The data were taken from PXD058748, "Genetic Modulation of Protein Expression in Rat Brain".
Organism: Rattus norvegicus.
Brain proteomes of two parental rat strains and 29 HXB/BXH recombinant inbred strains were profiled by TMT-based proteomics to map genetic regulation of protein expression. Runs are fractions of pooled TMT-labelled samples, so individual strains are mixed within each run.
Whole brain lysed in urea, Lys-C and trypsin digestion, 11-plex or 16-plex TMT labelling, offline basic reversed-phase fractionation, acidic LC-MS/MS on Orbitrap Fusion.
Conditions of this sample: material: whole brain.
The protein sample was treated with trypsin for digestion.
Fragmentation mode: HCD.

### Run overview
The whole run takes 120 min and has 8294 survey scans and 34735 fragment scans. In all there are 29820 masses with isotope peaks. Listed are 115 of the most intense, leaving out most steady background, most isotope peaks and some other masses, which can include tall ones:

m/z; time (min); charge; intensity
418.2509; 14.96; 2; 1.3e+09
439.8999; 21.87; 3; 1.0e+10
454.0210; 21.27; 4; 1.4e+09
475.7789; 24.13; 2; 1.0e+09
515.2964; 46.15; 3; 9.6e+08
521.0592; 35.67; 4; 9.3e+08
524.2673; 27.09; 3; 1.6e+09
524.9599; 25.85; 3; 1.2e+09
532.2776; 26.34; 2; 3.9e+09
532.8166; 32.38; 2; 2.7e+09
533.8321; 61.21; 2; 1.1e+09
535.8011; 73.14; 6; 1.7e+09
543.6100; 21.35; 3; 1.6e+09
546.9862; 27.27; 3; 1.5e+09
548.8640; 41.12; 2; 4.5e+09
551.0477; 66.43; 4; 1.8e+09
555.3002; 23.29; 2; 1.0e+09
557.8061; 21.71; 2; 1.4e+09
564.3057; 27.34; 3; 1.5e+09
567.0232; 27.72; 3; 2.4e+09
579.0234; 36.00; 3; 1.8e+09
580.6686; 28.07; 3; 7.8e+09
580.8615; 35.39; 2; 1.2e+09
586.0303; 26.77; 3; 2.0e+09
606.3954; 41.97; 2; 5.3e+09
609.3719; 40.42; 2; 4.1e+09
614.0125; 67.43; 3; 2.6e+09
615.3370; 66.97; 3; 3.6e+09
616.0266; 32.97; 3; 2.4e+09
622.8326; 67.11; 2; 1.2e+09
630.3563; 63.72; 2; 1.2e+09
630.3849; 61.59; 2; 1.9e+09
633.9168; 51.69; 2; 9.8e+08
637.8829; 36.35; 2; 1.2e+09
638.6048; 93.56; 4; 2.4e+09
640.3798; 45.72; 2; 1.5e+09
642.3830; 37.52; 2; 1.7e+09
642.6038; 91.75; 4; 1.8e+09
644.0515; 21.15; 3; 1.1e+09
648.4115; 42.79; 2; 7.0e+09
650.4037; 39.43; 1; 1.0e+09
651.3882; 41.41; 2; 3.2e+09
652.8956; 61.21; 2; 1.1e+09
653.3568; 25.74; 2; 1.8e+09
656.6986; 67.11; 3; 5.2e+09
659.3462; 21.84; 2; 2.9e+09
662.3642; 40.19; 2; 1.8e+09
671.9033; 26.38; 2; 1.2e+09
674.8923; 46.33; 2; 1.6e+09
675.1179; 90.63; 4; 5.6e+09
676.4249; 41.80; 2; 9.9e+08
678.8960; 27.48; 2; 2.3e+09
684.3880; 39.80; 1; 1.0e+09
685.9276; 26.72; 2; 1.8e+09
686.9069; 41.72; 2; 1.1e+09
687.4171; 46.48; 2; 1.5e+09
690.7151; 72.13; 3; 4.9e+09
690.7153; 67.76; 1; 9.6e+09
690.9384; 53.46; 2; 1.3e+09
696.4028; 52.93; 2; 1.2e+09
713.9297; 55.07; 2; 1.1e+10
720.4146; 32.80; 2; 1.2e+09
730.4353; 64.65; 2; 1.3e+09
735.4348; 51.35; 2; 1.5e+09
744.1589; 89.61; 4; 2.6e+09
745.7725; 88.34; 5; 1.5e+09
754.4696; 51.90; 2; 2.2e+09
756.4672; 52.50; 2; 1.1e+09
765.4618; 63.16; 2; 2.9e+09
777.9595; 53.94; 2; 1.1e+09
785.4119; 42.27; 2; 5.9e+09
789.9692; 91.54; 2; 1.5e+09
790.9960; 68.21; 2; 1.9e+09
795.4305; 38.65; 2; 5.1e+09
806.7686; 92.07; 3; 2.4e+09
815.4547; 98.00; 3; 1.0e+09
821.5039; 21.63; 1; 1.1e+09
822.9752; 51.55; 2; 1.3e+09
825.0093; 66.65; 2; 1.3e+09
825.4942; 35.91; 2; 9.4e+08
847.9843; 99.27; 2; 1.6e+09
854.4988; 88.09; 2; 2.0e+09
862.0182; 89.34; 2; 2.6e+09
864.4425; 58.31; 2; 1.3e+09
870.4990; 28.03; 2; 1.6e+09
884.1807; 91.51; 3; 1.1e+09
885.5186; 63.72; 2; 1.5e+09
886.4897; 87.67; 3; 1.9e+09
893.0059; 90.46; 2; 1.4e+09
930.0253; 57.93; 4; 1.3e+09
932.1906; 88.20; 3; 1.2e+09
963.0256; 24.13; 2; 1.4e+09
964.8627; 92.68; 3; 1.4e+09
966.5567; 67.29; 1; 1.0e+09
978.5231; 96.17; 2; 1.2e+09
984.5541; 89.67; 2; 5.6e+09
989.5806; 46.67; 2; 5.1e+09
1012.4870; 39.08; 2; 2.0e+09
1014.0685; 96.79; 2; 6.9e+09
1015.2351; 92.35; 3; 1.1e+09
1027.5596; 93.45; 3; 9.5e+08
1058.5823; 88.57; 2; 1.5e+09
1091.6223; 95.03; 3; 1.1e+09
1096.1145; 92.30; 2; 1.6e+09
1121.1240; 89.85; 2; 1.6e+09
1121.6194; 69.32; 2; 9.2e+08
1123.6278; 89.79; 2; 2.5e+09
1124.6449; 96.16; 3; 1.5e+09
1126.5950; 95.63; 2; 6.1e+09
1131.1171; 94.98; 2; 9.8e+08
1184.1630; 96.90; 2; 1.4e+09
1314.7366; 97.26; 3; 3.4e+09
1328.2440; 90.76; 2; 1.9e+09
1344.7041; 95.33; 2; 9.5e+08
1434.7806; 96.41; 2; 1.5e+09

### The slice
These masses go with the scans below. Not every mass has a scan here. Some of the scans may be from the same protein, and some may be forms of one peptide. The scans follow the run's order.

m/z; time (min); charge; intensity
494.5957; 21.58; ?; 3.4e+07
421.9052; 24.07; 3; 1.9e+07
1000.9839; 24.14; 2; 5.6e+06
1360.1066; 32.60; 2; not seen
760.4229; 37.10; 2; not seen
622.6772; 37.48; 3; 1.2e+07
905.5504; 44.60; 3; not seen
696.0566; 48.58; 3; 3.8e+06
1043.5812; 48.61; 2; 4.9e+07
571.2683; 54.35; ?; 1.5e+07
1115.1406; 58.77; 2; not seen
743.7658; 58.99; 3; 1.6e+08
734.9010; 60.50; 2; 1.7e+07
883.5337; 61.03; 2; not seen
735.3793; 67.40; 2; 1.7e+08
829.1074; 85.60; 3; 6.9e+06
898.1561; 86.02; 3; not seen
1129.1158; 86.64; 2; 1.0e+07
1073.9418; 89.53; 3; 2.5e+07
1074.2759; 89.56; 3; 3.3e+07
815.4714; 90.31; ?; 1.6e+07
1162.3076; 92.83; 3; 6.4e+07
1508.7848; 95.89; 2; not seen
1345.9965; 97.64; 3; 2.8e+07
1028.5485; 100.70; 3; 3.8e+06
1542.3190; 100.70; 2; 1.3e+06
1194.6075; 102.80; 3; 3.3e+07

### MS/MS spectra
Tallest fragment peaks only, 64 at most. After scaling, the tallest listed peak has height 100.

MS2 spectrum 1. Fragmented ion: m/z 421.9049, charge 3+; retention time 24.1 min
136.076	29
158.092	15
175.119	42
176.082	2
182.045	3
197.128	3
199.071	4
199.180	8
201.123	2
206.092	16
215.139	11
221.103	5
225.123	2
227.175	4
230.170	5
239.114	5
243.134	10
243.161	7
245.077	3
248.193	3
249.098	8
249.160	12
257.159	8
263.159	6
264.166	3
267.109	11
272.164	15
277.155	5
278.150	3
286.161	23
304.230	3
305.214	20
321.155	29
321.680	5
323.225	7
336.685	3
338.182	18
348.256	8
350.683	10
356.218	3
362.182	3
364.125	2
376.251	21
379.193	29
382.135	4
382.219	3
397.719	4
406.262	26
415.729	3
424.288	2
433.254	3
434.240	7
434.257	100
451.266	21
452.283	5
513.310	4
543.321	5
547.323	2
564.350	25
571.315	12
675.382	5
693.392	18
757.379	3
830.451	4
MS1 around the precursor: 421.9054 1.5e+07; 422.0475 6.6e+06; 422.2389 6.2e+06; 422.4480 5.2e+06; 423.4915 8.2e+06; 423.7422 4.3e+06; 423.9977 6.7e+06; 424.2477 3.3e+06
Assigned peaks: y1 175.119, y2 338.182, y3 451.266, y4 564.350, y5 693.392, y6 830.451, y6^2 415.729, b1 434.257, b2 571.315, b2^2 286.161, b3^2 350.683, y1-NH3 158.092, y2-NH3 321.155, y3-H2O 433.254, y3-NH3 434.240, y4-NH3 547.323, y5-H2O 675.382, b2-H2O^2 277.155, a1 406.262, a2 543.321, LL-CO internal 199.180, EL-CO internal 215.139, EL-H2O internal 225.123, LL internal 227.175, HE-CO internal 239.114, EL internal 243.134, HE-H2O internal 249.098, HE internal 267.109, ELL internal 356.218, immonium Y 136.076, intact tag 305.214
Best hit: [+304.2071]-EHELLYR
Confidence: 99%
Source protein: MTCL family member 3 (Mtcl3, A0ABK0L8H3)

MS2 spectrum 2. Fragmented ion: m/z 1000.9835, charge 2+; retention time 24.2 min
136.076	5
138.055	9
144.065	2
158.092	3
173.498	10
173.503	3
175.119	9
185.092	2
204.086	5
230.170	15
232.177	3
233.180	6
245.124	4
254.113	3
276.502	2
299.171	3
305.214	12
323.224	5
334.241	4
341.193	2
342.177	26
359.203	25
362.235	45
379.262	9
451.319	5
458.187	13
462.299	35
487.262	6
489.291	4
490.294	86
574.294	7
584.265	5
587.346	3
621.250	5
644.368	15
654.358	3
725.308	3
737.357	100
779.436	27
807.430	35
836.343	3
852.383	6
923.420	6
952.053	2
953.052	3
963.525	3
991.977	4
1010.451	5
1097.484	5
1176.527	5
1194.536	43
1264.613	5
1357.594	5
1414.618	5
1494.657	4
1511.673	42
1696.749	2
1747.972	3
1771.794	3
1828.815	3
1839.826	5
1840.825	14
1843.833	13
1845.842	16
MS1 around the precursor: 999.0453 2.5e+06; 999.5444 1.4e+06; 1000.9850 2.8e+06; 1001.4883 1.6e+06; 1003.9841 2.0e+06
Assigned peaks: y1 175.119, y3 359.203, y4 487.262, y5 574.294, y6 737.357, y7 852.383, y8 923.420, y9 1010.451, y10 1097.484, y11 1194.536, y12 1357.594, y13 1414.618, y14 1511.673, b1 362.235, b2 490.294, b3 587.346, b4 644.368, b5 807.430, b10 1264.613, y1-NH3 158.092, y2-NH3 245.124, y3-H2O 341.193, y3-NH3 342.177, y11-H2O 1176.527, y14-NH3 1494.657, a1 334.241, a2 462.299, a5 779.436, prec-H2O^2 991.977, PS internal 185.092, PSSAD internal 458.187, PSSADY internal 621.250, immonium Y 136.076, intact tag 305.214
Best hit: [+304.2071]-GQPGYPSSADYSQPSR
Confidence: 99%
Source protein: Protein bassoon (Bsn, O88778)

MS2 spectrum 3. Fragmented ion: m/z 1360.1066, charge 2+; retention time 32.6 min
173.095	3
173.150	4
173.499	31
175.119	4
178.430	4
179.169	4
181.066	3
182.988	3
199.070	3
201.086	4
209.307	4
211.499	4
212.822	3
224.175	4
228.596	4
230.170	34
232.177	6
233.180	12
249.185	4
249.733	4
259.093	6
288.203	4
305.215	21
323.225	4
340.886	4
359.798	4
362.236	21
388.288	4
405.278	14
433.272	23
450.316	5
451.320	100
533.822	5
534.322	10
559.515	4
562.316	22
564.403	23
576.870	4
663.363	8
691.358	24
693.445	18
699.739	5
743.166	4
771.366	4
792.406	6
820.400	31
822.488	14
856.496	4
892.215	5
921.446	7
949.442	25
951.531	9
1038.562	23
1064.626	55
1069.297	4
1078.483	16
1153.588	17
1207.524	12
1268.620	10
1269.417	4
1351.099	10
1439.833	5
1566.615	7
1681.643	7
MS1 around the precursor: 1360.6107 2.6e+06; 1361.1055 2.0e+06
Assigned peaks: y1 451.320, y2 564.403, y3 693.445, y4 822.488, y5 951.531, y6 1038.562, y7 1153.588, y8 1268.620, b1 362.236, b2 433.272, b3 562.316, b4 691.358, b5 820.400, b6 949.442, b7 1078.483, b8 1207.524, b11 1566.615, b12 1681.643, a2 405.278, a3 534.322, a4 663.363, a5 792.406, a6 921.446, prec-H2O^2 1351.099, AE internal 201.086, EE internal 259.093, intact tag 305.215
Best hit: [+304.2071]-GAEEEEEEEDDDSEEEIK[+304.2071]
Confidence: 99%
Source protein: Dematin actin binding protein (Dmtn, A0A8I6AT61)

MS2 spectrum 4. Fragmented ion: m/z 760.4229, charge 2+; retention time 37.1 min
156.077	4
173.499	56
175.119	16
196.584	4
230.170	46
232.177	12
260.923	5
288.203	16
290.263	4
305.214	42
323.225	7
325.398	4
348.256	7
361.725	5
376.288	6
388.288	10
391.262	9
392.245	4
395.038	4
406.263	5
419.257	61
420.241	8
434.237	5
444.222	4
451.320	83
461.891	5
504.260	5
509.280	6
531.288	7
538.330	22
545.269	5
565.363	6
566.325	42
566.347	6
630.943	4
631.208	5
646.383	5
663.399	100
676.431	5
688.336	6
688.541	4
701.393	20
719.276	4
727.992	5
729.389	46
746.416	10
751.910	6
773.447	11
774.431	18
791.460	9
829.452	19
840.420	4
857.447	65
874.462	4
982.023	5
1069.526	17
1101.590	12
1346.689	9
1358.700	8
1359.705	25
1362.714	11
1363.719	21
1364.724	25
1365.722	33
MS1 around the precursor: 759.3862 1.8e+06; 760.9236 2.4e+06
Assigned peaks: y1 451.320, y2 566.347, y3 663.399, y4 791.460, y6 1101.590, b1 419.257, b2 566.325, b3 729.389, b4 857.447, b6 1069.526, y4-H2O 773.447, y4-NH3 774.431, b4-NH3 840.420, a1 391.262, a2 538.330, a3 701.393, a4 829.452, prec-NH3^2 751.910, intact tag 305.214
Best hit: [+304.2071]-NFYQPDK[+304.2071]
Confidence: 99%
Source protein: Platelet-activating factor acetylhydrolase (Pla2g7, A0A8I6GE94)

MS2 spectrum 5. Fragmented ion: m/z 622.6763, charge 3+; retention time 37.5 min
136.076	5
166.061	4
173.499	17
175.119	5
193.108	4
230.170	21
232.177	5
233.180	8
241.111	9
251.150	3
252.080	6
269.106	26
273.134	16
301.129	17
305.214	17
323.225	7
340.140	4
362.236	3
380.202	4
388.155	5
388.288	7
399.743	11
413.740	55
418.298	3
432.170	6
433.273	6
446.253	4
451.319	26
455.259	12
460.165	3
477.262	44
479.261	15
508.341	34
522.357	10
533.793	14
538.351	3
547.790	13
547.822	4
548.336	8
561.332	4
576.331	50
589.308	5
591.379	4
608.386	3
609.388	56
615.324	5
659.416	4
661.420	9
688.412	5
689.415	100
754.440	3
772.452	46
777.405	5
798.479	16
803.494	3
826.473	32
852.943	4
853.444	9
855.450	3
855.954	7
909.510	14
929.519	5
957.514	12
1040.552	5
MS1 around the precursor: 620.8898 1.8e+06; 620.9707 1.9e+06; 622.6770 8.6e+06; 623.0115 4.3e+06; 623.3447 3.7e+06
Assigned peaks: y1 451.319, y2 508.341, y3 609.388, y4 772.452, y5 909.510, y5^2 455.259, y6 1040.552, y7^2 589.308, b1 362.236, b2 477.262, b3 576.331, b4 689.415, b5 826.473, b5^2 413.740, b6 957.514, b6^2 479.261, b7^2 547.790, y3-H2O 591.379, y4-H2O 754.440, y5-H2O^2 446.253, a3 548.336, a4 661.420, a5 798.479, a6 929.519, HM-CO internal 241.111, LH internal 251.150, HM internal 269.106, HY-CO internal 273.134, HY internal 301.129, MHY internal 432.170, immonium Y 136.076, intact tag 305.214
Best hit: [+304.2071]-GDVLHMHYTGK[+304.2071]
Confidence: 99%
Source protein: peptidylprolyl isomerase (Fkbp2, D3ZZR9)

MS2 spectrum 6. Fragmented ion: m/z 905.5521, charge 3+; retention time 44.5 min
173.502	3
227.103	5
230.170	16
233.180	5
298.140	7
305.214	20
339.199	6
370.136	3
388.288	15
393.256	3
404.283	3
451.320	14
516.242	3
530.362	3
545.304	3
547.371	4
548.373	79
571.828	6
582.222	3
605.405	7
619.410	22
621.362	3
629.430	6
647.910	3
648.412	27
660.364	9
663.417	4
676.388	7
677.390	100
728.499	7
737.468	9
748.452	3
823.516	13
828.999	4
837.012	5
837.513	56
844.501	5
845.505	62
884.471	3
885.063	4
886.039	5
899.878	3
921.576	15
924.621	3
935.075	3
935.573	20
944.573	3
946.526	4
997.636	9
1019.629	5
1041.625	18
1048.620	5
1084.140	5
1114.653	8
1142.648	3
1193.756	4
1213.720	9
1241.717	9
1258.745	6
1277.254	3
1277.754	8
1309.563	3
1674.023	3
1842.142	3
Assigned peaks: y1 451.320, y2 548.373, y3 619.410, y4 748.452, y5 845.505, y6 944.573, y7 1041.625, y8^2 737.468, y11^2 885.063, y14^2 1019.629, b3 677.390, b3^2 339.199, b6 946.526, b8 1142.648, b8^2 571.828, b9 1241.717, b9^2 621.362, b10 1674.023, b10^2 837.513, b11^2 886.039, b12^2 935.573, b14^2 1048.620, b15^2 1084.140, y2-H2O 530.362, b3-NH3 660.364, b10-NH3^2 828.999, a8 1114.653, a9 1213.720, prec-NH3^3 899.878, PE internal 227.103, PEA internal 298.140, VK[+304.2071]P internal 629.430, PVVK[+304.2071] internal 728.499, PVVK[+304.2071]PV internal 924.621, intact tag 305.214
Best hit: [+304.2071]-RTDPATPVVK[+304.2071]PVPEAPK[+304.2071]
Confidence: 99%
Source protein: Protein bassoon (Bsn, O88778)

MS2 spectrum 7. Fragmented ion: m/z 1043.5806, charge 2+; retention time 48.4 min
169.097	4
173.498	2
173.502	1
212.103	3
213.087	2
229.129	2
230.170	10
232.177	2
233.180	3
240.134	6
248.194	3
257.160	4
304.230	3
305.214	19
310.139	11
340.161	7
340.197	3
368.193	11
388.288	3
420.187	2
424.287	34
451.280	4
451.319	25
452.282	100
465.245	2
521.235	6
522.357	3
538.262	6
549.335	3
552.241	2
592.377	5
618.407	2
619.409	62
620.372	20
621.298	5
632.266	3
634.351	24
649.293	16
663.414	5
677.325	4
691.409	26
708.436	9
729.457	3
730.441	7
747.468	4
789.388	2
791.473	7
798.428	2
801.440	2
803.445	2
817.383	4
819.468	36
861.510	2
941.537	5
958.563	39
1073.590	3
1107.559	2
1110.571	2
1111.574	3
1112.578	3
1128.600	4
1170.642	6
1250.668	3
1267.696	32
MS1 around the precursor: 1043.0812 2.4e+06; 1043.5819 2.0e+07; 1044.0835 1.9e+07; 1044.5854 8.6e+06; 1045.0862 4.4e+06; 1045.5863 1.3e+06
Assigned peaks: y1 451.319, y2 522.357, y3 619.409, y4 747.468, y5 861.510, y6 958.563, y7 1073.590, y8 1170.642, y9 1267.696, y9^2 634.351, b1 452.282, b2 549.335, b3 620.372, b4 691.409, b5 819.468, b8 1128.600, y4-H2O 729.457, y4-NH3 730.441, y6-NH3 941.537, y9-NH3 1250.668, b8-NH3 1111.574, a1 424.287, a3 592.377, a4 663.414, a5 791.473, PA internal 169.097, PN internal 212.103, PD internal 213.087, PAA internal 240.134, PPD internal 310.139, PNQ internal 340.161, PAAQ internal 368.193, PAAQP internal 465.245, PPDPN internal 521.235, PDPNQ internal 552.241, PPDPNQ internal 649.293, intact tag 305.214, b8-NH3 M+1 1112.578
Best hit: [+304.2071]-FPAAQPPDPNQPAK[+304.2071]
Confidence: 99%
Source protein: Dematin actin binding protein (Dmtn, A0A8I6AT61)

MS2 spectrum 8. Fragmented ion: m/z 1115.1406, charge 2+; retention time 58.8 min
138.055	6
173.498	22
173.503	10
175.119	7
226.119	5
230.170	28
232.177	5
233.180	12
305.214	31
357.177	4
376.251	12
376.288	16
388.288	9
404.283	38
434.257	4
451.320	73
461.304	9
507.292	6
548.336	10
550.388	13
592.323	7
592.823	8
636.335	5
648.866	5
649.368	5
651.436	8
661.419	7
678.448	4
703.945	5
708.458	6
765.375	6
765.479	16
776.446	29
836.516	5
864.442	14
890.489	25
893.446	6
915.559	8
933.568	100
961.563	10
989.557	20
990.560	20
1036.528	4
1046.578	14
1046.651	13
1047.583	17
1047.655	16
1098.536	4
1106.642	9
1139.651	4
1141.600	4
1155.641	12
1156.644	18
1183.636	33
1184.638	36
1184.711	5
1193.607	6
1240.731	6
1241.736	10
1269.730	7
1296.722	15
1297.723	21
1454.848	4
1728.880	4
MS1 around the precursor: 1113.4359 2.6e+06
Assigned peaks: y1 451.320, y2 550.388, y3 651.436, y4 708.458, y5 765.479, y6 836.516, y7 933.568, y8 1046.651, y10 1240.731, b1 404.283, b2 461.304, b3 548.336, b4 661.419, b5 776.446, b6 890.489, b7 989.557, b8 1046.578, b9 1183.636, b9^2 592.323, b10 1296.722, b10^2 648.866, y7-H2O 915.559, a1 376.288, a7 961.563, a9 1155.641, prec-NH3^2 1106.642, PAG internal 226.119, intact tag 305.214, b9^2 M+1 592.823, b10^2 M+1 649.368, b7 M+1 990.560, b8 M+1 1047.583, y8 M+1 1047.655, b9 M+1 1184.638, b10 M+1 1297.723
Best hit: [+304.2071]-VGSLDNVGHLPAGGTVK[+304.2071]
Confidence: 99%
Source protein: Microtubule-associated protein (Map4, A0A8I5ZRQ1)
Probable second peptide in the scan: [+304.2071]-AMEEGLTPQEIC[+57.0215]DK[+304.2071] [z=2] - b2 507.292, b3 636.335, b4 765.375, b7 1036.528, y7 1193.607

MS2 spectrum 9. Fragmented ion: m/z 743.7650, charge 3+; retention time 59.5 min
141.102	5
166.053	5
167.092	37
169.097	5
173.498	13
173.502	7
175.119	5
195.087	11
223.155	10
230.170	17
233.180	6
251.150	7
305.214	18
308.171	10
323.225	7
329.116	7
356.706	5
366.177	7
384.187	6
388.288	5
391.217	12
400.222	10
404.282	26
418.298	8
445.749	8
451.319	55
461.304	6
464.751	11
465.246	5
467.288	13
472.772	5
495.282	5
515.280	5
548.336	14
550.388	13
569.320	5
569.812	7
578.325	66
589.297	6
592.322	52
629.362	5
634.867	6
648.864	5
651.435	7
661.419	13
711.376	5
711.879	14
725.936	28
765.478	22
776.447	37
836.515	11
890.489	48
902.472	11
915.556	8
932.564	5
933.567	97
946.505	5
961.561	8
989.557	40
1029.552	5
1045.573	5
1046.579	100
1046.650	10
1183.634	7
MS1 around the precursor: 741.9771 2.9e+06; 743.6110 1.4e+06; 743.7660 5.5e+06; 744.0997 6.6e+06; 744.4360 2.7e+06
Same neutral mass as scan 8, at another charge. The peaks in common include scan 8's b10^2, y1, y2, y3, y5, y6, y7 and y8.
Assigned peaks: y1 451.319, y2 550.388, y3 651.435, y5 765.478, y6 836.515, y7 933.567, y7^2 467.288, y8 1046.650, b1 404.282, b2 461.304, b3 548.336, b4 661.419, b5 776.447, b6 890.489, b7 989.557, b8 1046.579, b9 1183.634, b9^2 592.322, b10^2 648.864, y7-H2O 915.556, b8-NH3 1029.552, a7 961.561, PA-CO internal 141.102, GH-CO internal 167.092, PA internal 169.097, GH internal 195.087, HL-CO internal 223.155, HL internal 251.150, GHL internal 308.171, PAGGT internal 384.187, intact tag 305.214
Best hit: [+304.2071]-VGSLDNVGHLPAGGTVK[+304.2071]
Confidence: 99%
Source protein: Microtubule-associated protein (Map4, A0A8I5ZRQ1)

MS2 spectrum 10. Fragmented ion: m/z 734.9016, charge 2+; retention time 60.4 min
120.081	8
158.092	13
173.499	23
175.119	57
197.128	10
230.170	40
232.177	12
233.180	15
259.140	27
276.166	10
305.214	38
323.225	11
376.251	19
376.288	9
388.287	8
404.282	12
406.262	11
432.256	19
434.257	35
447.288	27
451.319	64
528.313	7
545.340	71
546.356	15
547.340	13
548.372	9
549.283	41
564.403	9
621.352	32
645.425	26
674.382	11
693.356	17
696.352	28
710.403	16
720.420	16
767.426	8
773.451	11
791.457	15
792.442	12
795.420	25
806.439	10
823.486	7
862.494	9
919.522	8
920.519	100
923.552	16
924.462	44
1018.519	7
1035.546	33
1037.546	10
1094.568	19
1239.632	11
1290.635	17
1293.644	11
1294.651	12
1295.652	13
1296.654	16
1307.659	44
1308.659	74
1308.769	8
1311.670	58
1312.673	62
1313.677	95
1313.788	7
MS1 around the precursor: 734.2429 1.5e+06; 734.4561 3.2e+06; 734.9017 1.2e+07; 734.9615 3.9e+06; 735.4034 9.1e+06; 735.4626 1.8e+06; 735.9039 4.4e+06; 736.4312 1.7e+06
Assigned peaks: y1 175.119, y2 276.166, y4 432.256, y5 545.340, y6 674.382, y7 773.451, y8 920.519, y9 1035.546, b1 434.257, b2 549.283, b3 696.352, b4 795.420, b5 924.462, b6 1037.546, b7 1094.568, y1-NH3 158.092, y2-NH3 259.140, y5-NH3 528.313, y9-NH3 1018.519, a1 406.262, a4 767.426, immonium F 120.081, intact tag 305.214
Best hit: [+304.2071]-EDFVELGVTR
Confidence: 99%
Source protein: SH3 and multiple ankyrin repeat domains protein 3 (Shank3, Q9JLU4)

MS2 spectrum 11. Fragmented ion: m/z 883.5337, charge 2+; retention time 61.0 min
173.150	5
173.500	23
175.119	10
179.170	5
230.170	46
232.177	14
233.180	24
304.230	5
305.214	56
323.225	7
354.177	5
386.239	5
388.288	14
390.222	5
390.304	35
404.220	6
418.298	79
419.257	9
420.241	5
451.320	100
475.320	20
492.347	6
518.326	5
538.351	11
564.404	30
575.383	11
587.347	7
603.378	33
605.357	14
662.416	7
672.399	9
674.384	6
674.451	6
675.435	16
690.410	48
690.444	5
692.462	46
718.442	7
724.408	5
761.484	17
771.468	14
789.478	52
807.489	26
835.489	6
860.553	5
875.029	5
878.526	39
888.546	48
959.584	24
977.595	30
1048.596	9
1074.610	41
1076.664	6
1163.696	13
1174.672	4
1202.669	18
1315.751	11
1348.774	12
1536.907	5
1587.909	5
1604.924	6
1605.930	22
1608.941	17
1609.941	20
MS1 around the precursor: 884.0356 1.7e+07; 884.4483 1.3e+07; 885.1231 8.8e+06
Assigned peaks: y1 451.320, y2 564.404, y3 692.462, y4 807.489, y5 878.526, y6 977.595, y7 1076.664, y8 1163.696, y10 1348.774, b1 418.298, b2 475.320, b3 603.378, b4 690.410, b5 789.478, b6 888.546, b7 959.584, b8 1074.610, b9 1202.669, b10 1315.751, y3-H2O 674.451, y3-NH3 675.435, b4-H2O 672.399, b5-H2O 771.468, a1 390.304, a3 575.383, a4 662.416, a5 761.484, a6 860.553, a9 1174.672, prec-NH3^2 875.029, intact tag 305.214
Best hit: [+304.2071]-LGQSVVADQLK[+304.2071]
Confidence: 99%
Source protein: Adenylate cyclase type 9 (Adcy9, M0R5U4)

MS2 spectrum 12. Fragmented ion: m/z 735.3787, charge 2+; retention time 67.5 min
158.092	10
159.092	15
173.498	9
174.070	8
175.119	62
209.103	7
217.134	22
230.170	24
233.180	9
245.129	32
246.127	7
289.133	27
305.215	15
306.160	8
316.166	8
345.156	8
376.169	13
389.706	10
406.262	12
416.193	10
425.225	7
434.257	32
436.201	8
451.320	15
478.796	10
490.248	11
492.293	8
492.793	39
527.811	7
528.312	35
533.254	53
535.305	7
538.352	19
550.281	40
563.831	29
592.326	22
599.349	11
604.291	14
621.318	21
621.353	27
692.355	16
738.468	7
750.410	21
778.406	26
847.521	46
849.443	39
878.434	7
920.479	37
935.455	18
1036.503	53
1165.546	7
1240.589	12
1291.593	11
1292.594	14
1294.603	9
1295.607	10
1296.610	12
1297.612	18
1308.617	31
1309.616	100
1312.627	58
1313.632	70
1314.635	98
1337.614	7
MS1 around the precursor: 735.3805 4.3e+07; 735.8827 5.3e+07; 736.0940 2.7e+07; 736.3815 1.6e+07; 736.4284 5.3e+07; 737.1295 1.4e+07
Assigned peaks: y1 175.119, y2 306.160, y4 550.281, y5 621.318, y6 692.355, y7 878.434, y8 935.455, y9 1036.503, b1 434.257, b2 535.305, b3 592.326, b4 778.406, b5 849.443, b6 920.479, y1-NH3 158.092, y2-NH3 289.133, y3-NH3 436.201, y4-NH3 533.254, y5-NH3 604.291, a1 406.262, a4 750.410, APF internal 316.166, TGW internal 345.156, PFM internal 376.169, TGWA internal 416.193, immonium W 159.092, intact tag 305.215
Best hit: [+304.2071]-ETGWAAPFMR
Confidence: 99%
Source protein: Synaptophysin (Syp, P07825)

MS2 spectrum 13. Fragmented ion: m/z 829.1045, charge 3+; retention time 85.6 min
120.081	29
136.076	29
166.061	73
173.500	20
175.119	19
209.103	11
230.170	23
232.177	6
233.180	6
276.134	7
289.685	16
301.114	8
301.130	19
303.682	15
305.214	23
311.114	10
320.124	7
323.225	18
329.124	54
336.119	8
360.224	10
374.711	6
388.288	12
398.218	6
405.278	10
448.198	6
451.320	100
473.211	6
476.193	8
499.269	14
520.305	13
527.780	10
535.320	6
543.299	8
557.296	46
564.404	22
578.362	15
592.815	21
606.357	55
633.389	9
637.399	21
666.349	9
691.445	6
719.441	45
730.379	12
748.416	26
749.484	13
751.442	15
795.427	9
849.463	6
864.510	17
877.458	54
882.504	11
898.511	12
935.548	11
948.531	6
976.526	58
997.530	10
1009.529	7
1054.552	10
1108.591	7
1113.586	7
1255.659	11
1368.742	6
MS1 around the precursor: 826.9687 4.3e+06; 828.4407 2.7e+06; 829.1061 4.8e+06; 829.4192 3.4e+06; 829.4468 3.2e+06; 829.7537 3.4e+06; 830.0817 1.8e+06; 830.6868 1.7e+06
Assigned peaks: y1 451.320, y2 637.399, y3 751.442, y4 898.511, b2 520.305, b3 633.389, b4 748.416, b5 877.458, b6 976.526, b7 1113.586, b7^2 557.296, b8^2 592.815, b9^2 666.349, b10^2 730.379, a5 849.463, a6 948.531, FNW internal 448.198, immonium F 120.081, intact tag 305.214
Best hit: [+304.2071]-SQLDEVHAFQQFNWK[+304.2071]
Confidence: 99%
Source protein: Spectrin alpha chain, erythrocytic 1 (Spta1, D4A678)

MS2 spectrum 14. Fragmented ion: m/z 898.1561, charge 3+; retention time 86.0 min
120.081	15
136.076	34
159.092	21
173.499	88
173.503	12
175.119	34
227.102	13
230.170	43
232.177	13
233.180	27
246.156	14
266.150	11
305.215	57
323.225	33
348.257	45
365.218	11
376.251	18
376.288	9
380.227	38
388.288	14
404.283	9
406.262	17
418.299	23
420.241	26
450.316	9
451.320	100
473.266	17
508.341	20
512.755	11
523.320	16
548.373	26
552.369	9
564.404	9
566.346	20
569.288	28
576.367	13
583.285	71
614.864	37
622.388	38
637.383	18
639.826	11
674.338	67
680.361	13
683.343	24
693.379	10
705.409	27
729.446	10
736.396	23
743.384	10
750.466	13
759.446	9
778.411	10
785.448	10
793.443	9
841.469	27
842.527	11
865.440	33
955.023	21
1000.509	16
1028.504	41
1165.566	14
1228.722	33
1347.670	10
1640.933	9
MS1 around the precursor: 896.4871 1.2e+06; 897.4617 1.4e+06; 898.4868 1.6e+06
Assigned peaks: y1 451.320, y2 566.346, y3 637.383, y4 750.466, y9 1228.722, y9^2 614.864, b1 376.251, b3 576.367, b4 705.409, b5 865.440, b6 1028.504, b7 1165.566, b7^2 583.285, b8^2 639.826, b9^2 683.343, b9-H2O 1347.670, b9-H2O^2 674.338, a1 348.257, a3 548.373, a6 1000.509, PPA internal 266.150, VPPA internal 365.218, immonium Y 136.076, intact tag 305.215
Best hit: [+304.2071]-ALSEC[+57.0215]YHLSVPPAVNLADK[+304.2071]
Confidence: 99%
Source protein: Microtubule-associated protein (Map4, A0A8I5ZRQ1)

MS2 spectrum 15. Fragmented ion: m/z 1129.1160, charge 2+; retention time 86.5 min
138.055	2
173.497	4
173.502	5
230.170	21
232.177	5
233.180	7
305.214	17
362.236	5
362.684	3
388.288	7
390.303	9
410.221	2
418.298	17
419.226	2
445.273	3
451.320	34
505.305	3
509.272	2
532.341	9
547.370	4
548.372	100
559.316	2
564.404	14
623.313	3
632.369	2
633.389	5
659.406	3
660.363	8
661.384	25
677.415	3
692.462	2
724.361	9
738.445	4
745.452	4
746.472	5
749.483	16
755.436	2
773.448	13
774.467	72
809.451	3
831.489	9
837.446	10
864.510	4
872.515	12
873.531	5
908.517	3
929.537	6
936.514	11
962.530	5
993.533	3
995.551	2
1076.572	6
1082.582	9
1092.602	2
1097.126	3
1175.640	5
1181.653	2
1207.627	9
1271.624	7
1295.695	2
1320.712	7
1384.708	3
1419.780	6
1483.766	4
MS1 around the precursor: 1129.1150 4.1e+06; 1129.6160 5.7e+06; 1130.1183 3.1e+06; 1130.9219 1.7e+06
Assigned peaks: y1 451.320, y2 564.404, y3 692.462, y4 749.483, y5 864.510, y6 995.551, y7 1082.582, y8 1181.653, y9 1295.695, y11 1483.766, b1 418.298, b2 532.341, b3 661.384, b4 774.467, b5 831.489, b6 962.530, b7 1076.572, b8 1175.640, a1 390.303, a3 633.389, a4 746.472, intact tag 305.214
Best hit: [+304.2071]-LNEIGMNVSMDGQLK[+304.2071]
Confidence: 99%
Source protein: Microtubule-associated protein (Map4, A0A8I5ZRQ1)
Probable second peptide in the scan: [+304.2071]-GM[+15.9949]NTLVGYDLVPEPK[+304.2071] [z=2] - b2 509.272, y2 548.372, b3 623.313, y3 677.415, b4 724.361, b5 837.446, y5 873.531, b6 936.514, b7 993.533, b9 1271.624, b10 1384.708

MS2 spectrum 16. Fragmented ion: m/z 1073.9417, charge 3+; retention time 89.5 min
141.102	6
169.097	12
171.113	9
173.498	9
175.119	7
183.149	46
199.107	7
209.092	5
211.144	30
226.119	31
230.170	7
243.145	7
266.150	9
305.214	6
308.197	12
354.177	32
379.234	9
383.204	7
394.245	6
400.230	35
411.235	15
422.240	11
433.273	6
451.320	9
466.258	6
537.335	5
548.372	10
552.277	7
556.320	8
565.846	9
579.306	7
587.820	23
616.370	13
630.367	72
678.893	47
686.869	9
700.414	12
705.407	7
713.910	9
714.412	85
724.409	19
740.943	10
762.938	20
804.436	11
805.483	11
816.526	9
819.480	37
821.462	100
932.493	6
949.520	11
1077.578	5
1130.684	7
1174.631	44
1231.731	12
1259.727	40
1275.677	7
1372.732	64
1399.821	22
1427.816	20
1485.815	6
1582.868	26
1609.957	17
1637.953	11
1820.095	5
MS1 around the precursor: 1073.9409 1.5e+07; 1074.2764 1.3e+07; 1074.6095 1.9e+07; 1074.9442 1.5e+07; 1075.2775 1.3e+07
Assigned peaks: y1 175.119, y3 400.230, y5 556.320, y7 724.409, y8 821.462, y8^2 411.235, y9 949.520, y10 1077.578, y11 1174.631, y11^2 587.820, y12 1275.677, y13 1372.732, y13^2 686.869, y14 1485.815, y15 1582.868, b4 816.526, b7^2 537.335, b8 1130.684, b8^2 565.846, b9 1259.727, b9^2 630.367, b10^2 678.893, b11 1427.816, b11^2 714.412, b12^2 762.938, b13 1637.953, b13^2 819.480, y3-NH3 383.204, y8-NH3 804.436, y9-NH3 932.493, y11-NH3^2 579.306, b11-H2O^2 705.407, a9 1231.731, a11 1399.821, a13 1609.957, PA-CO internal 141.102, PA internal 169.097, LG internal 171.113, PL-CO internal 183.149, PT internal 199.107, PL internal 211.144, PQ internal 226.119, PAP internal 266.150, PLP internal 308.197, PQQ internal 354.177, PAPL internal 379.234, PPAGV internal 422.240, PTPQQ internal 552.277, intact tag 305.214
Best hit: [+304.2071]-RLLEGSLGEPAPLPLPTPQQPPAGVPQR
Confidence: 99%
Source protein: a variant or close relative of Protein bassoon (Bsn, O88778)

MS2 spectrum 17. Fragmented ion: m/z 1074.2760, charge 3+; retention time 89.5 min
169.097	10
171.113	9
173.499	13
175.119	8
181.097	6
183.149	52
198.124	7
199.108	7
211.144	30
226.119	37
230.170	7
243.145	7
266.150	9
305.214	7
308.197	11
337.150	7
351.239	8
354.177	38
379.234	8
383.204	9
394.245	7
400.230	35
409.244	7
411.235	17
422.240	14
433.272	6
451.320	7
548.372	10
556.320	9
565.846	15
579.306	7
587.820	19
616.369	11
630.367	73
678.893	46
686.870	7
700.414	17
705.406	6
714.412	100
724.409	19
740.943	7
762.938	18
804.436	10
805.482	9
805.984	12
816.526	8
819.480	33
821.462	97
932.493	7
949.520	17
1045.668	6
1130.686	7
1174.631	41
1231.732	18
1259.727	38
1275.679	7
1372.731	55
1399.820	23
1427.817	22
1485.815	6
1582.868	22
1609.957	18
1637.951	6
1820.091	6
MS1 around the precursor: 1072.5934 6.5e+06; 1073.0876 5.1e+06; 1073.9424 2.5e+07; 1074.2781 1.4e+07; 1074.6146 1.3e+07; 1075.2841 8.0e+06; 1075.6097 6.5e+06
Assigned peaks: y1 175.119, y3 400.230, y5 556.320, y7 724.409, y8 821.462, y8^2 411.235, y9 949.520, y11 1174.631, y11^2 587.820, y12 1275.679, y13 1372.731, y13^2 686.870, y14 1485.815, y15 1582.868, b4 816.526, b8 1130.686, b8^2 565.846, b9 1259.727, b9^2 630.367, b10^2 678.893, b11 1427.817, b11^2 714.412, b12^2 762.938, b13 1637.951, b13^2 819.480, y3-NH3 383.204, y8-NH3 804.436, y9-NH3 932.493, y11-NH3^2 579.306, b11-H2O^2 705.406, a9 1231.732, a11 1399.820, a13 1609.957, PA internal 169.097, LG internal 171.113, PT-H2O internal 181.097, PL-CO internal 183.149, PQ-CO internal 198.124, PT internal 199.108, PL internal 211.144, PQ internal 226.119, PAP internal 266.150, PLP internal 308.197, PQQ internal 354.177, PAPL internal 379.234, PLPT internal 409.244, PPAGV internal 422.240, intact tag 305.214
Best hit: [+304.2071]-RLLEGSLGEPAPLPLPTPQQPPAGVPQR isolated at M+1
Confidence: 90%
Source protein: a variant or close relative of Protein bassoon (Bsn, O88778)

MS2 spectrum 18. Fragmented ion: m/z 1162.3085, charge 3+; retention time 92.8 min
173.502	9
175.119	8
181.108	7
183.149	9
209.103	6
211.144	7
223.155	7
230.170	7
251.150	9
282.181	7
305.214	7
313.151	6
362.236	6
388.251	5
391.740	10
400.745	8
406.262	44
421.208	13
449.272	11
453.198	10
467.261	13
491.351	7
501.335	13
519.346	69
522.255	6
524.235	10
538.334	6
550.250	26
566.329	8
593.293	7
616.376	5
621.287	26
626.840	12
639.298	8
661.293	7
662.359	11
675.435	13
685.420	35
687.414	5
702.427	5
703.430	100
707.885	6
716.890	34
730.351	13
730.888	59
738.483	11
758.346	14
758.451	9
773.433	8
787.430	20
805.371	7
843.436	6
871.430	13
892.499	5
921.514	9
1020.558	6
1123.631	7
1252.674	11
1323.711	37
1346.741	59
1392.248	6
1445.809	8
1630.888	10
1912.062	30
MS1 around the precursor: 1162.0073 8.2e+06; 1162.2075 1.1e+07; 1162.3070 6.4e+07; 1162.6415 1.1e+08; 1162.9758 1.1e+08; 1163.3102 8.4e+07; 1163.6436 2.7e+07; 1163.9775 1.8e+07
Assigned peaks: y1 175.119, y5 616.376, y6 687.414, y7 758.451, y8 921.514, y12 1346.741, y13 1445.809, y15 1630.888, b1 406.262, b2 519.346, b4 703.430, b8 1123.631, b9 1252.674, b10 1323.711, b11^2 730.888, b12^2 787.430, b14^2 892.499, b16 1912.062, b17^2 1020.558, b2-H2O 501.335, b4-H2O 685.420, a2 491.351, a4 675.435, AH-CO internal 181.108, LP-CO internal 183.149, AH internal 209.103, LP internal 211.144, HL-CO internal 223.155, HL internal 251.150, PLA internal 282.181, PSQ internal 313.151, PPPE internal 421.208, PPEE internal 453.198, PLAGQ internal 467.261, PPEEA internal 524.235, PPPEE internal 550.250, PLAGQV internal 566.329, PPPEEA internal 621.287, PPEEAH internal 661.293, intact tag 305.214
Best hit: [+304.2071]-TLPSPPPEEAHLPLAGQVPSQLYAASLLQR
Confidence: 99%
Source protein: Protein bassoon (Bsn, O88778)

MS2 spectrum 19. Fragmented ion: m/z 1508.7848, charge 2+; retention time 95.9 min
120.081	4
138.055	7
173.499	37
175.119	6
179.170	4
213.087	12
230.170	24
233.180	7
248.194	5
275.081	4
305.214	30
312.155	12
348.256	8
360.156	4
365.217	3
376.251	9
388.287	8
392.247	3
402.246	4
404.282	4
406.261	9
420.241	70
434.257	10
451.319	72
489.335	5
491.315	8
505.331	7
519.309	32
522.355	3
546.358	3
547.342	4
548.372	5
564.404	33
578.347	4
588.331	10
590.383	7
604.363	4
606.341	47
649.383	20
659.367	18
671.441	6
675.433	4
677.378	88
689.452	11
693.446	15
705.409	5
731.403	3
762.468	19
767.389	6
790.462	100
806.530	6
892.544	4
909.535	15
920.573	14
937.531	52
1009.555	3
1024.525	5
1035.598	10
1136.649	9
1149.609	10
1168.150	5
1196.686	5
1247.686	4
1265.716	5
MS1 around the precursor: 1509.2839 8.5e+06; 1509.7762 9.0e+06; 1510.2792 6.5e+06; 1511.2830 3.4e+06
Assigned peaks: y1 451.319, y2 564.404, y3 693.446, y4 806.530, y5 920.573, y6 1035.598, y7 1136.649, b1 420.241, b2 519.309, b3 606.341, b4 677.378, b5 790.462, b6 937.531, b8 1149.609, y3-H2O 675.433, y8-NH3 1247.686, b3-H2O 588.331, b4-H2O 659.367, a1 392.247, a2 491.315, a3 578.347, a4 649.383, a5 762.468, a6 909.535, PD internal 213.087, NC[+57.0215] internal 275.081, PDV internal 312.155, FPD internal 360.156, immonium F 120.081, intact tag 305.214
Best hit: [+304.2071]-DVSALFPDVVNC[+57.0215]MQTDNLELK[+304.2071]
Confidence: 99%
Source protein: AP complex subunit beta (Ap1b1, A0A0G2K2V2)

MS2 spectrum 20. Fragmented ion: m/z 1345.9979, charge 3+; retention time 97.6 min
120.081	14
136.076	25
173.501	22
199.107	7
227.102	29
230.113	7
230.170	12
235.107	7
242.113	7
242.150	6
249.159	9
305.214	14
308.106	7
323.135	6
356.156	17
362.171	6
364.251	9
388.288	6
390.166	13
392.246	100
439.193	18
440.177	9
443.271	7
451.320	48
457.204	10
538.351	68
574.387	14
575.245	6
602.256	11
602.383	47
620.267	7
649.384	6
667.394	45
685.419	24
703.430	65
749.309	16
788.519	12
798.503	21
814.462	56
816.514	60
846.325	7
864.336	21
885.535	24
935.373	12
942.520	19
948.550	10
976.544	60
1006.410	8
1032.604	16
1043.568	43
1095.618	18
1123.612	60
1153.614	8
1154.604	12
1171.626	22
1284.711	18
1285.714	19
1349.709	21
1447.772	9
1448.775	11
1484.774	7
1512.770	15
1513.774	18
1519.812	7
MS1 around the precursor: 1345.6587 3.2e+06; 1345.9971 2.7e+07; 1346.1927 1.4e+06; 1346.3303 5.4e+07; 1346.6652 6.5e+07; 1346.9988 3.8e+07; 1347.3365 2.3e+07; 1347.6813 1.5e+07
Assigned peaks: y1 451.320, y2 538.351, y3 667.394, y4 814.462, y5 942.520, y6 1043.568, y7 1171.626, y8 1284.711, y9 1447.772, b1 392.246, b3 602.383, b4 703.430, b5 816.514, b6 976.544, b7 1123.612, b9 1349.709, b10 1512.770, y3-H2O 649.384, y7-H2O 1153.614, y7-NH3 1154.604, b4-H2O 685.419, b5-H2O 798.503, a1 364.251, a3 574.387, a5 788.519, a6 948.550, a7 1095.618, a10 1484.774, PE-CO internal 199.107, PE internal 227.102, QT internal 230.113, AY internal 235.107, PGS internal 242.113, IQ internal 242.150, C[+57.0215]F internal 308.106, PGSN internal 356.156, PEY internal 390.166, PGSNT internal 457.204, PGSNTY internal 620.267, immonium F 120.081, immonium Y 136.076, intact tag 305.214, y8 M+1 1285.714, y9 M+1 1448.775, b10 M+1 1513.774
Best hit: [+304.2071]-SPLTIC[+57.0215]FPEYPGSNTYEDAAAYIQTQFESK[+304.2071]
Confidence: 99%
Source protein: Guanine nucleotide-binding protein G(o) subunit alpha (Gnao1, P59215)

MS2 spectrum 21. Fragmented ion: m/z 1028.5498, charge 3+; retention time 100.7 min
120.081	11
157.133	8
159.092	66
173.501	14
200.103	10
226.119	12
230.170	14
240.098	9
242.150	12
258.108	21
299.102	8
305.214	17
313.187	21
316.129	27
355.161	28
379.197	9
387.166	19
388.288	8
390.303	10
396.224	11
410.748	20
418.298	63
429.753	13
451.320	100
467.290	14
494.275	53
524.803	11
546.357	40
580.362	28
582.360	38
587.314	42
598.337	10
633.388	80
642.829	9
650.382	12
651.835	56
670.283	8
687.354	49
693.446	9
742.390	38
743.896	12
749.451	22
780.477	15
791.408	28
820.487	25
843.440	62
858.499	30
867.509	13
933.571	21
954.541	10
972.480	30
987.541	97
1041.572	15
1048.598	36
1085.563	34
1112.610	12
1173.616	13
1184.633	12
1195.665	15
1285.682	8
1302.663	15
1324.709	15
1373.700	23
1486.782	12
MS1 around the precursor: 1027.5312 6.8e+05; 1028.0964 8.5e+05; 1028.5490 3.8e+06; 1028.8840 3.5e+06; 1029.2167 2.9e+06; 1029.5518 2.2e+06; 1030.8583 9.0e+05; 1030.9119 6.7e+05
Assigned peaks: y1 451.320, y2 582.360, y3 742.390, y4 843.440, y5 972.480, y6 1085.563, y7 1184.633, y8 1285.682, b1 418.298, b2 546.357, b3 633.388, b5 858.499, b6 987.541, b7 1173.616, b8 1302.663, b9 1373.700, b10 1486.782, a1 390.303, QA internal 200.103, PQ internal 226.119, QE-H2O internal 240.098, IQ internal 242.150, QE internal 258.108, AIQ internal 313.187, EW internal 316.129, PQE internal 355.161, WEA internal 387.166, PQEWE internal 670.283, immonium W 159.092, intact tag 305.214
Best hit: [+304.2071]-IQSPQEWEAIQALTVLETC[+57.0215]MK[+304.2071]
Confidence: 99%
Source protein: Golgi associated, gamma adaptin ear containing, ARF binding protein 1 (Gga1, A0A8I6GLY6)

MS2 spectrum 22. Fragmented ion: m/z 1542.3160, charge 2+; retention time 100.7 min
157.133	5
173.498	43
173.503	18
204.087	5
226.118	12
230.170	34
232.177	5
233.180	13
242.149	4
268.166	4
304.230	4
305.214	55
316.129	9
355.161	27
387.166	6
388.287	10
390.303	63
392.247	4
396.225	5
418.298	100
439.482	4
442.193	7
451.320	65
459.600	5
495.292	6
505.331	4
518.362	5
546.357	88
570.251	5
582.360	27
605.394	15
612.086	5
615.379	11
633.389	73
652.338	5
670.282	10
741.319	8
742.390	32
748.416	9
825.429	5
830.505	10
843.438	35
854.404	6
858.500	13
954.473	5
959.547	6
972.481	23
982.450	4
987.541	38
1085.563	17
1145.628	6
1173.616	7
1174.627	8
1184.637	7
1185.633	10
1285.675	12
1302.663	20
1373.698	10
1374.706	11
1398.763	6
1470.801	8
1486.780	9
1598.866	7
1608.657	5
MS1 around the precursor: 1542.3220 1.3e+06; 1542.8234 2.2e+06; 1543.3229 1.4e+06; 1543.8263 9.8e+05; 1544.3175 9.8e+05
Same neutral mass as scan 21, at another charge and at about the same time. The peaks in common include scan 21's y1, y2, y3, y4, y5, y6, y7 and y8.
Assigned peaks: y1 451.320, y2 582.360, y3 742.390, y4 843.438, y5 972.481, y6 1085.563, y7 1184.637, y8 1285.675, y9 1398.763, b1 418.298, b2 546.357, b3 633.389, b5 858.500, b6 987.541, b7 1173.616, b8 1302.663, b9 1373.698, b10 1486.780, y4-H2O 825.429, y5-H2O 954.473, b3-H2O 615.379, a1 390.303, a2 518.362, a3 605.394, a5 830.505, a6 959.547, a7 1145.628, PQ internal 226.118, IQ internal 242.149, EW internal 316.129, PQE internal 355.161, WEA internal 387.166, SPQE internal 442.193, PQEWE internal 670.282, PQEWEA internal 741.319, intact tag 305.214, b7 M+1 1174.627, y7 M+1 1185.633, b9 M+1 1374.706
Best hit: [+304.2071]-IQSPQEWEAIQALTVLETC[+57.0215]MK[+304.2071]
Confidence: 99%
Source protein: Golgi associated, gamma adaptin ear containing, ARF binding protein 1 (Gga1, A0A8I6GLY6)

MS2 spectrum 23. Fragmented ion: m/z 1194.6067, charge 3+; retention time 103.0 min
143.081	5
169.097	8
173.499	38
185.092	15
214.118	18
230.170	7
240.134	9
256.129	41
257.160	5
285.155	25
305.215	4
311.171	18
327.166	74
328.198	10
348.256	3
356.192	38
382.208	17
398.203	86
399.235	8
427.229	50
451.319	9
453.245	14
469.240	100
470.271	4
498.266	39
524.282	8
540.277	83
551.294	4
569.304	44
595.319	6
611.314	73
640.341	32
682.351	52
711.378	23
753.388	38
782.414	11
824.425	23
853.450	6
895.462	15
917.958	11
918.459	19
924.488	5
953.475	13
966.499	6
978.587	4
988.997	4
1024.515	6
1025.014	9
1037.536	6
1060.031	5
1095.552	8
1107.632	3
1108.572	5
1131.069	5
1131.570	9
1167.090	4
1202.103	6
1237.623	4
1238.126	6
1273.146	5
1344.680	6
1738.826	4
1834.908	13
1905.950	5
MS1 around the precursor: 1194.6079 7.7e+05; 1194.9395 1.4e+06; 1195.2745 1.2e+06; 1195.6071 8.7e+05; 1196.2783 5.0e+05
Assigned peaks: y1 451.319, y5 978.587, y6 1107.632, y15 1834.908, y15^2 917.958, y16 1905.950, y16^2 953.475, y17^2 988.997, y18^2 1024.515, y19^2 1060.031, y20^2 1095.552, y21^2 1131.069, y23^2 1202.103, y24^2 1237.623, y25^2 1273.146, b2 185.092, b3 256.129, b4 327.166, b5 398.203, b6 469.240, b7 540.277, b8 611.314, b9 682.351, b10 753.388, b11 824.425, b12 895.462, b13 966.499, b14 1037.536, b15 1108.572, AA internal 143.081, AP internal 169.097, AAA internal 214.118, AAP internal 240.134, AAAA internal 285.155, AAAP internal 311.171, ERL internal 399.235, intact tag 305.215, y15^2 M+1 918.459, y18^2 M+1 1025.014, y21^2 M+1 1131.570, y24^2 M+1 1238.126
Best hit: [+42.0106]-AAAAAAAAAAAAAAAAAAAAAAAAPSGGGGGEEERLEEK[+304.2071]
Confidence: 99%
Source protein: Isoform B of Methyl-CpG-binding protein 2 (Mecp2, Q00566-2)

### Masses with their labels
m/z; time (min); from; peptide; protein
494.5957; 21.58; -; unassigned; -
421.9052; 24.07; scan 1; [+304.2071]-EHELLYR; Mtcl3
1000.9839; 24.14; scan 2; [+304.2071]-GQPGYPSSADYSQPSR; Bsn
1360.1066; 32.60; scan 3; [+304.2071]-GAEEEEEEEDDDSEEEIK[+304.2071]; Dmtn
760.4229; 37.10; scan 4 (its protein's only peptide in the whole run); [+304.2071]-NFYQPDK[+304.2071]; Pla2g7 (rests on one peptide)
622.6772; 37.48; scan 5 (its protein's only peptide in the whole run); [+304.2071]-GDVLHMHYTGK[+304.2071]; Fkbp2 (rests on one peptide)
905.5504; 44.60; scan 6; [+304.2071]-RTDPATPVVK[+304.2071]PVPEAPK[+304.2071]; Bsn
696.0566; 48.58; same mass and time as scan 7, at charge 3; [+304.2071]-FPAAQPPDPNQPAK[+304.2071]; Dmtn
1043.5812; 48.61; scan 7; [+304.2071]-FPAAQPPDPNQPAK[+304.2071]; Dmtn
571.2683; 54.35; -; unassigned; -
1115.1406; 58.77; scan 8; [+304.2071]-VGSLDNVGHLPAGGTVK[+304.2071]; Map4
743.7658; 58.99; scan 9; [+304.2071]-VGSLDNVGHLPAGGTVK[+304.2071]; Map4
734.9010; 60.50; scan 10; [+304.2071]-EDFVELGVTR; Shank3
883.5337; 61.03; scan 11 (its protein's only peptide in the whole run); [+304.2071]-LGQSVVADQLK[+304.2071]; Adcy9 (rests on one peptide)
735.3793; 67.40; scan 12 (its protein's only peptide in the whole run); [+304.2071]-ETGWAAPFMR; Syp (rests on one peptide)
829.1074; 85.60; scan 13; [+304.2071]-SQLDEVHAFQQFNWK[+304.2071]; Spta1
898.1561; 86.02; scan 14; [+304.2071]-ALSEC[+57.0215]YHLSVPPAVNLADK[+304.2071]; Map4
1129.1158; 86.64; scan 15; [+304.2071]-LNEIGMNVSMDGQLK[+304.2071]; Map4
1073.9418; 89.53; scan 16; [+304.2071]-RLLEGSLGEPAPLPLPTPQQPPAGVPQR; a variant or close relative of Bsn
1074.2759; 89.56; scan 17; [+304.2071]-RLLEGSLGEPAPLPLPTPQQPPAGVPQR isolated at M+1; a variant or close relative of Bsn
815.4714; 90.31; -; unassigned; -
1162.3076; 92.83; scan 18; [+304.2071]-TLPSPPPEEAHLPLAGQVPSQLYAASLLQR; Bsn
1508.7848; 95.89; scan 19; [+304.2071]-DVSALFPDVVNC[+57.0215]MQTDNLELK[+304.2071]; Ap1b1
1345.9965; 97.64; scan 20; [+304.2071]-SPLTIC[+57.0215]FPEYPGSNTYEDAAAYIQTQFESK[+304.2071]; Gnao1
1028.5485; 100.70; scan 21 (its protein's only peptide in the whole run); [+304.2071]-IQSPQEWEAIQALTVLETC[+57.0215]MK[+304.2071]; Gga1 (rests on one peptide)
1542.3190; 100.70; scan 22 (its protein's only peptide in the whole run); [+304.2071]-IQSPQEWEAIQALTVLETC[+57.0215]MK[+304.2071]; Gga1 (rests on one peptide)
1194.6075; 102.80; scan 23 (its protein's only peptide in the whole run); [+42.0106]-AAAAAAAAAAAAAAAAAAAAAAAAPSGGGGGEEERLEEK[+304.2071]; Mecp2 (rests on one peptide)

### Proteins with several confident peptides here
- Scans 2, 6, 16, 17 and 18: 4 peptides of Protein bassoon (Bsn, O88778) or of its close relatives.
- Scans 3 and 7: 2 peptides of Dematin actin binding protein (Dmtn, A0A8I6AT61). These scans cover residues 173-186 and 214-231 of its 405 residues.
- Scans 8, 9, 14 and 15: 3 peptides of Microtubule-associated protein (Map4, A0A8I5ZRQ1). These scans cover residues 52-66, 302-320 and 823-839 of its 904 residues.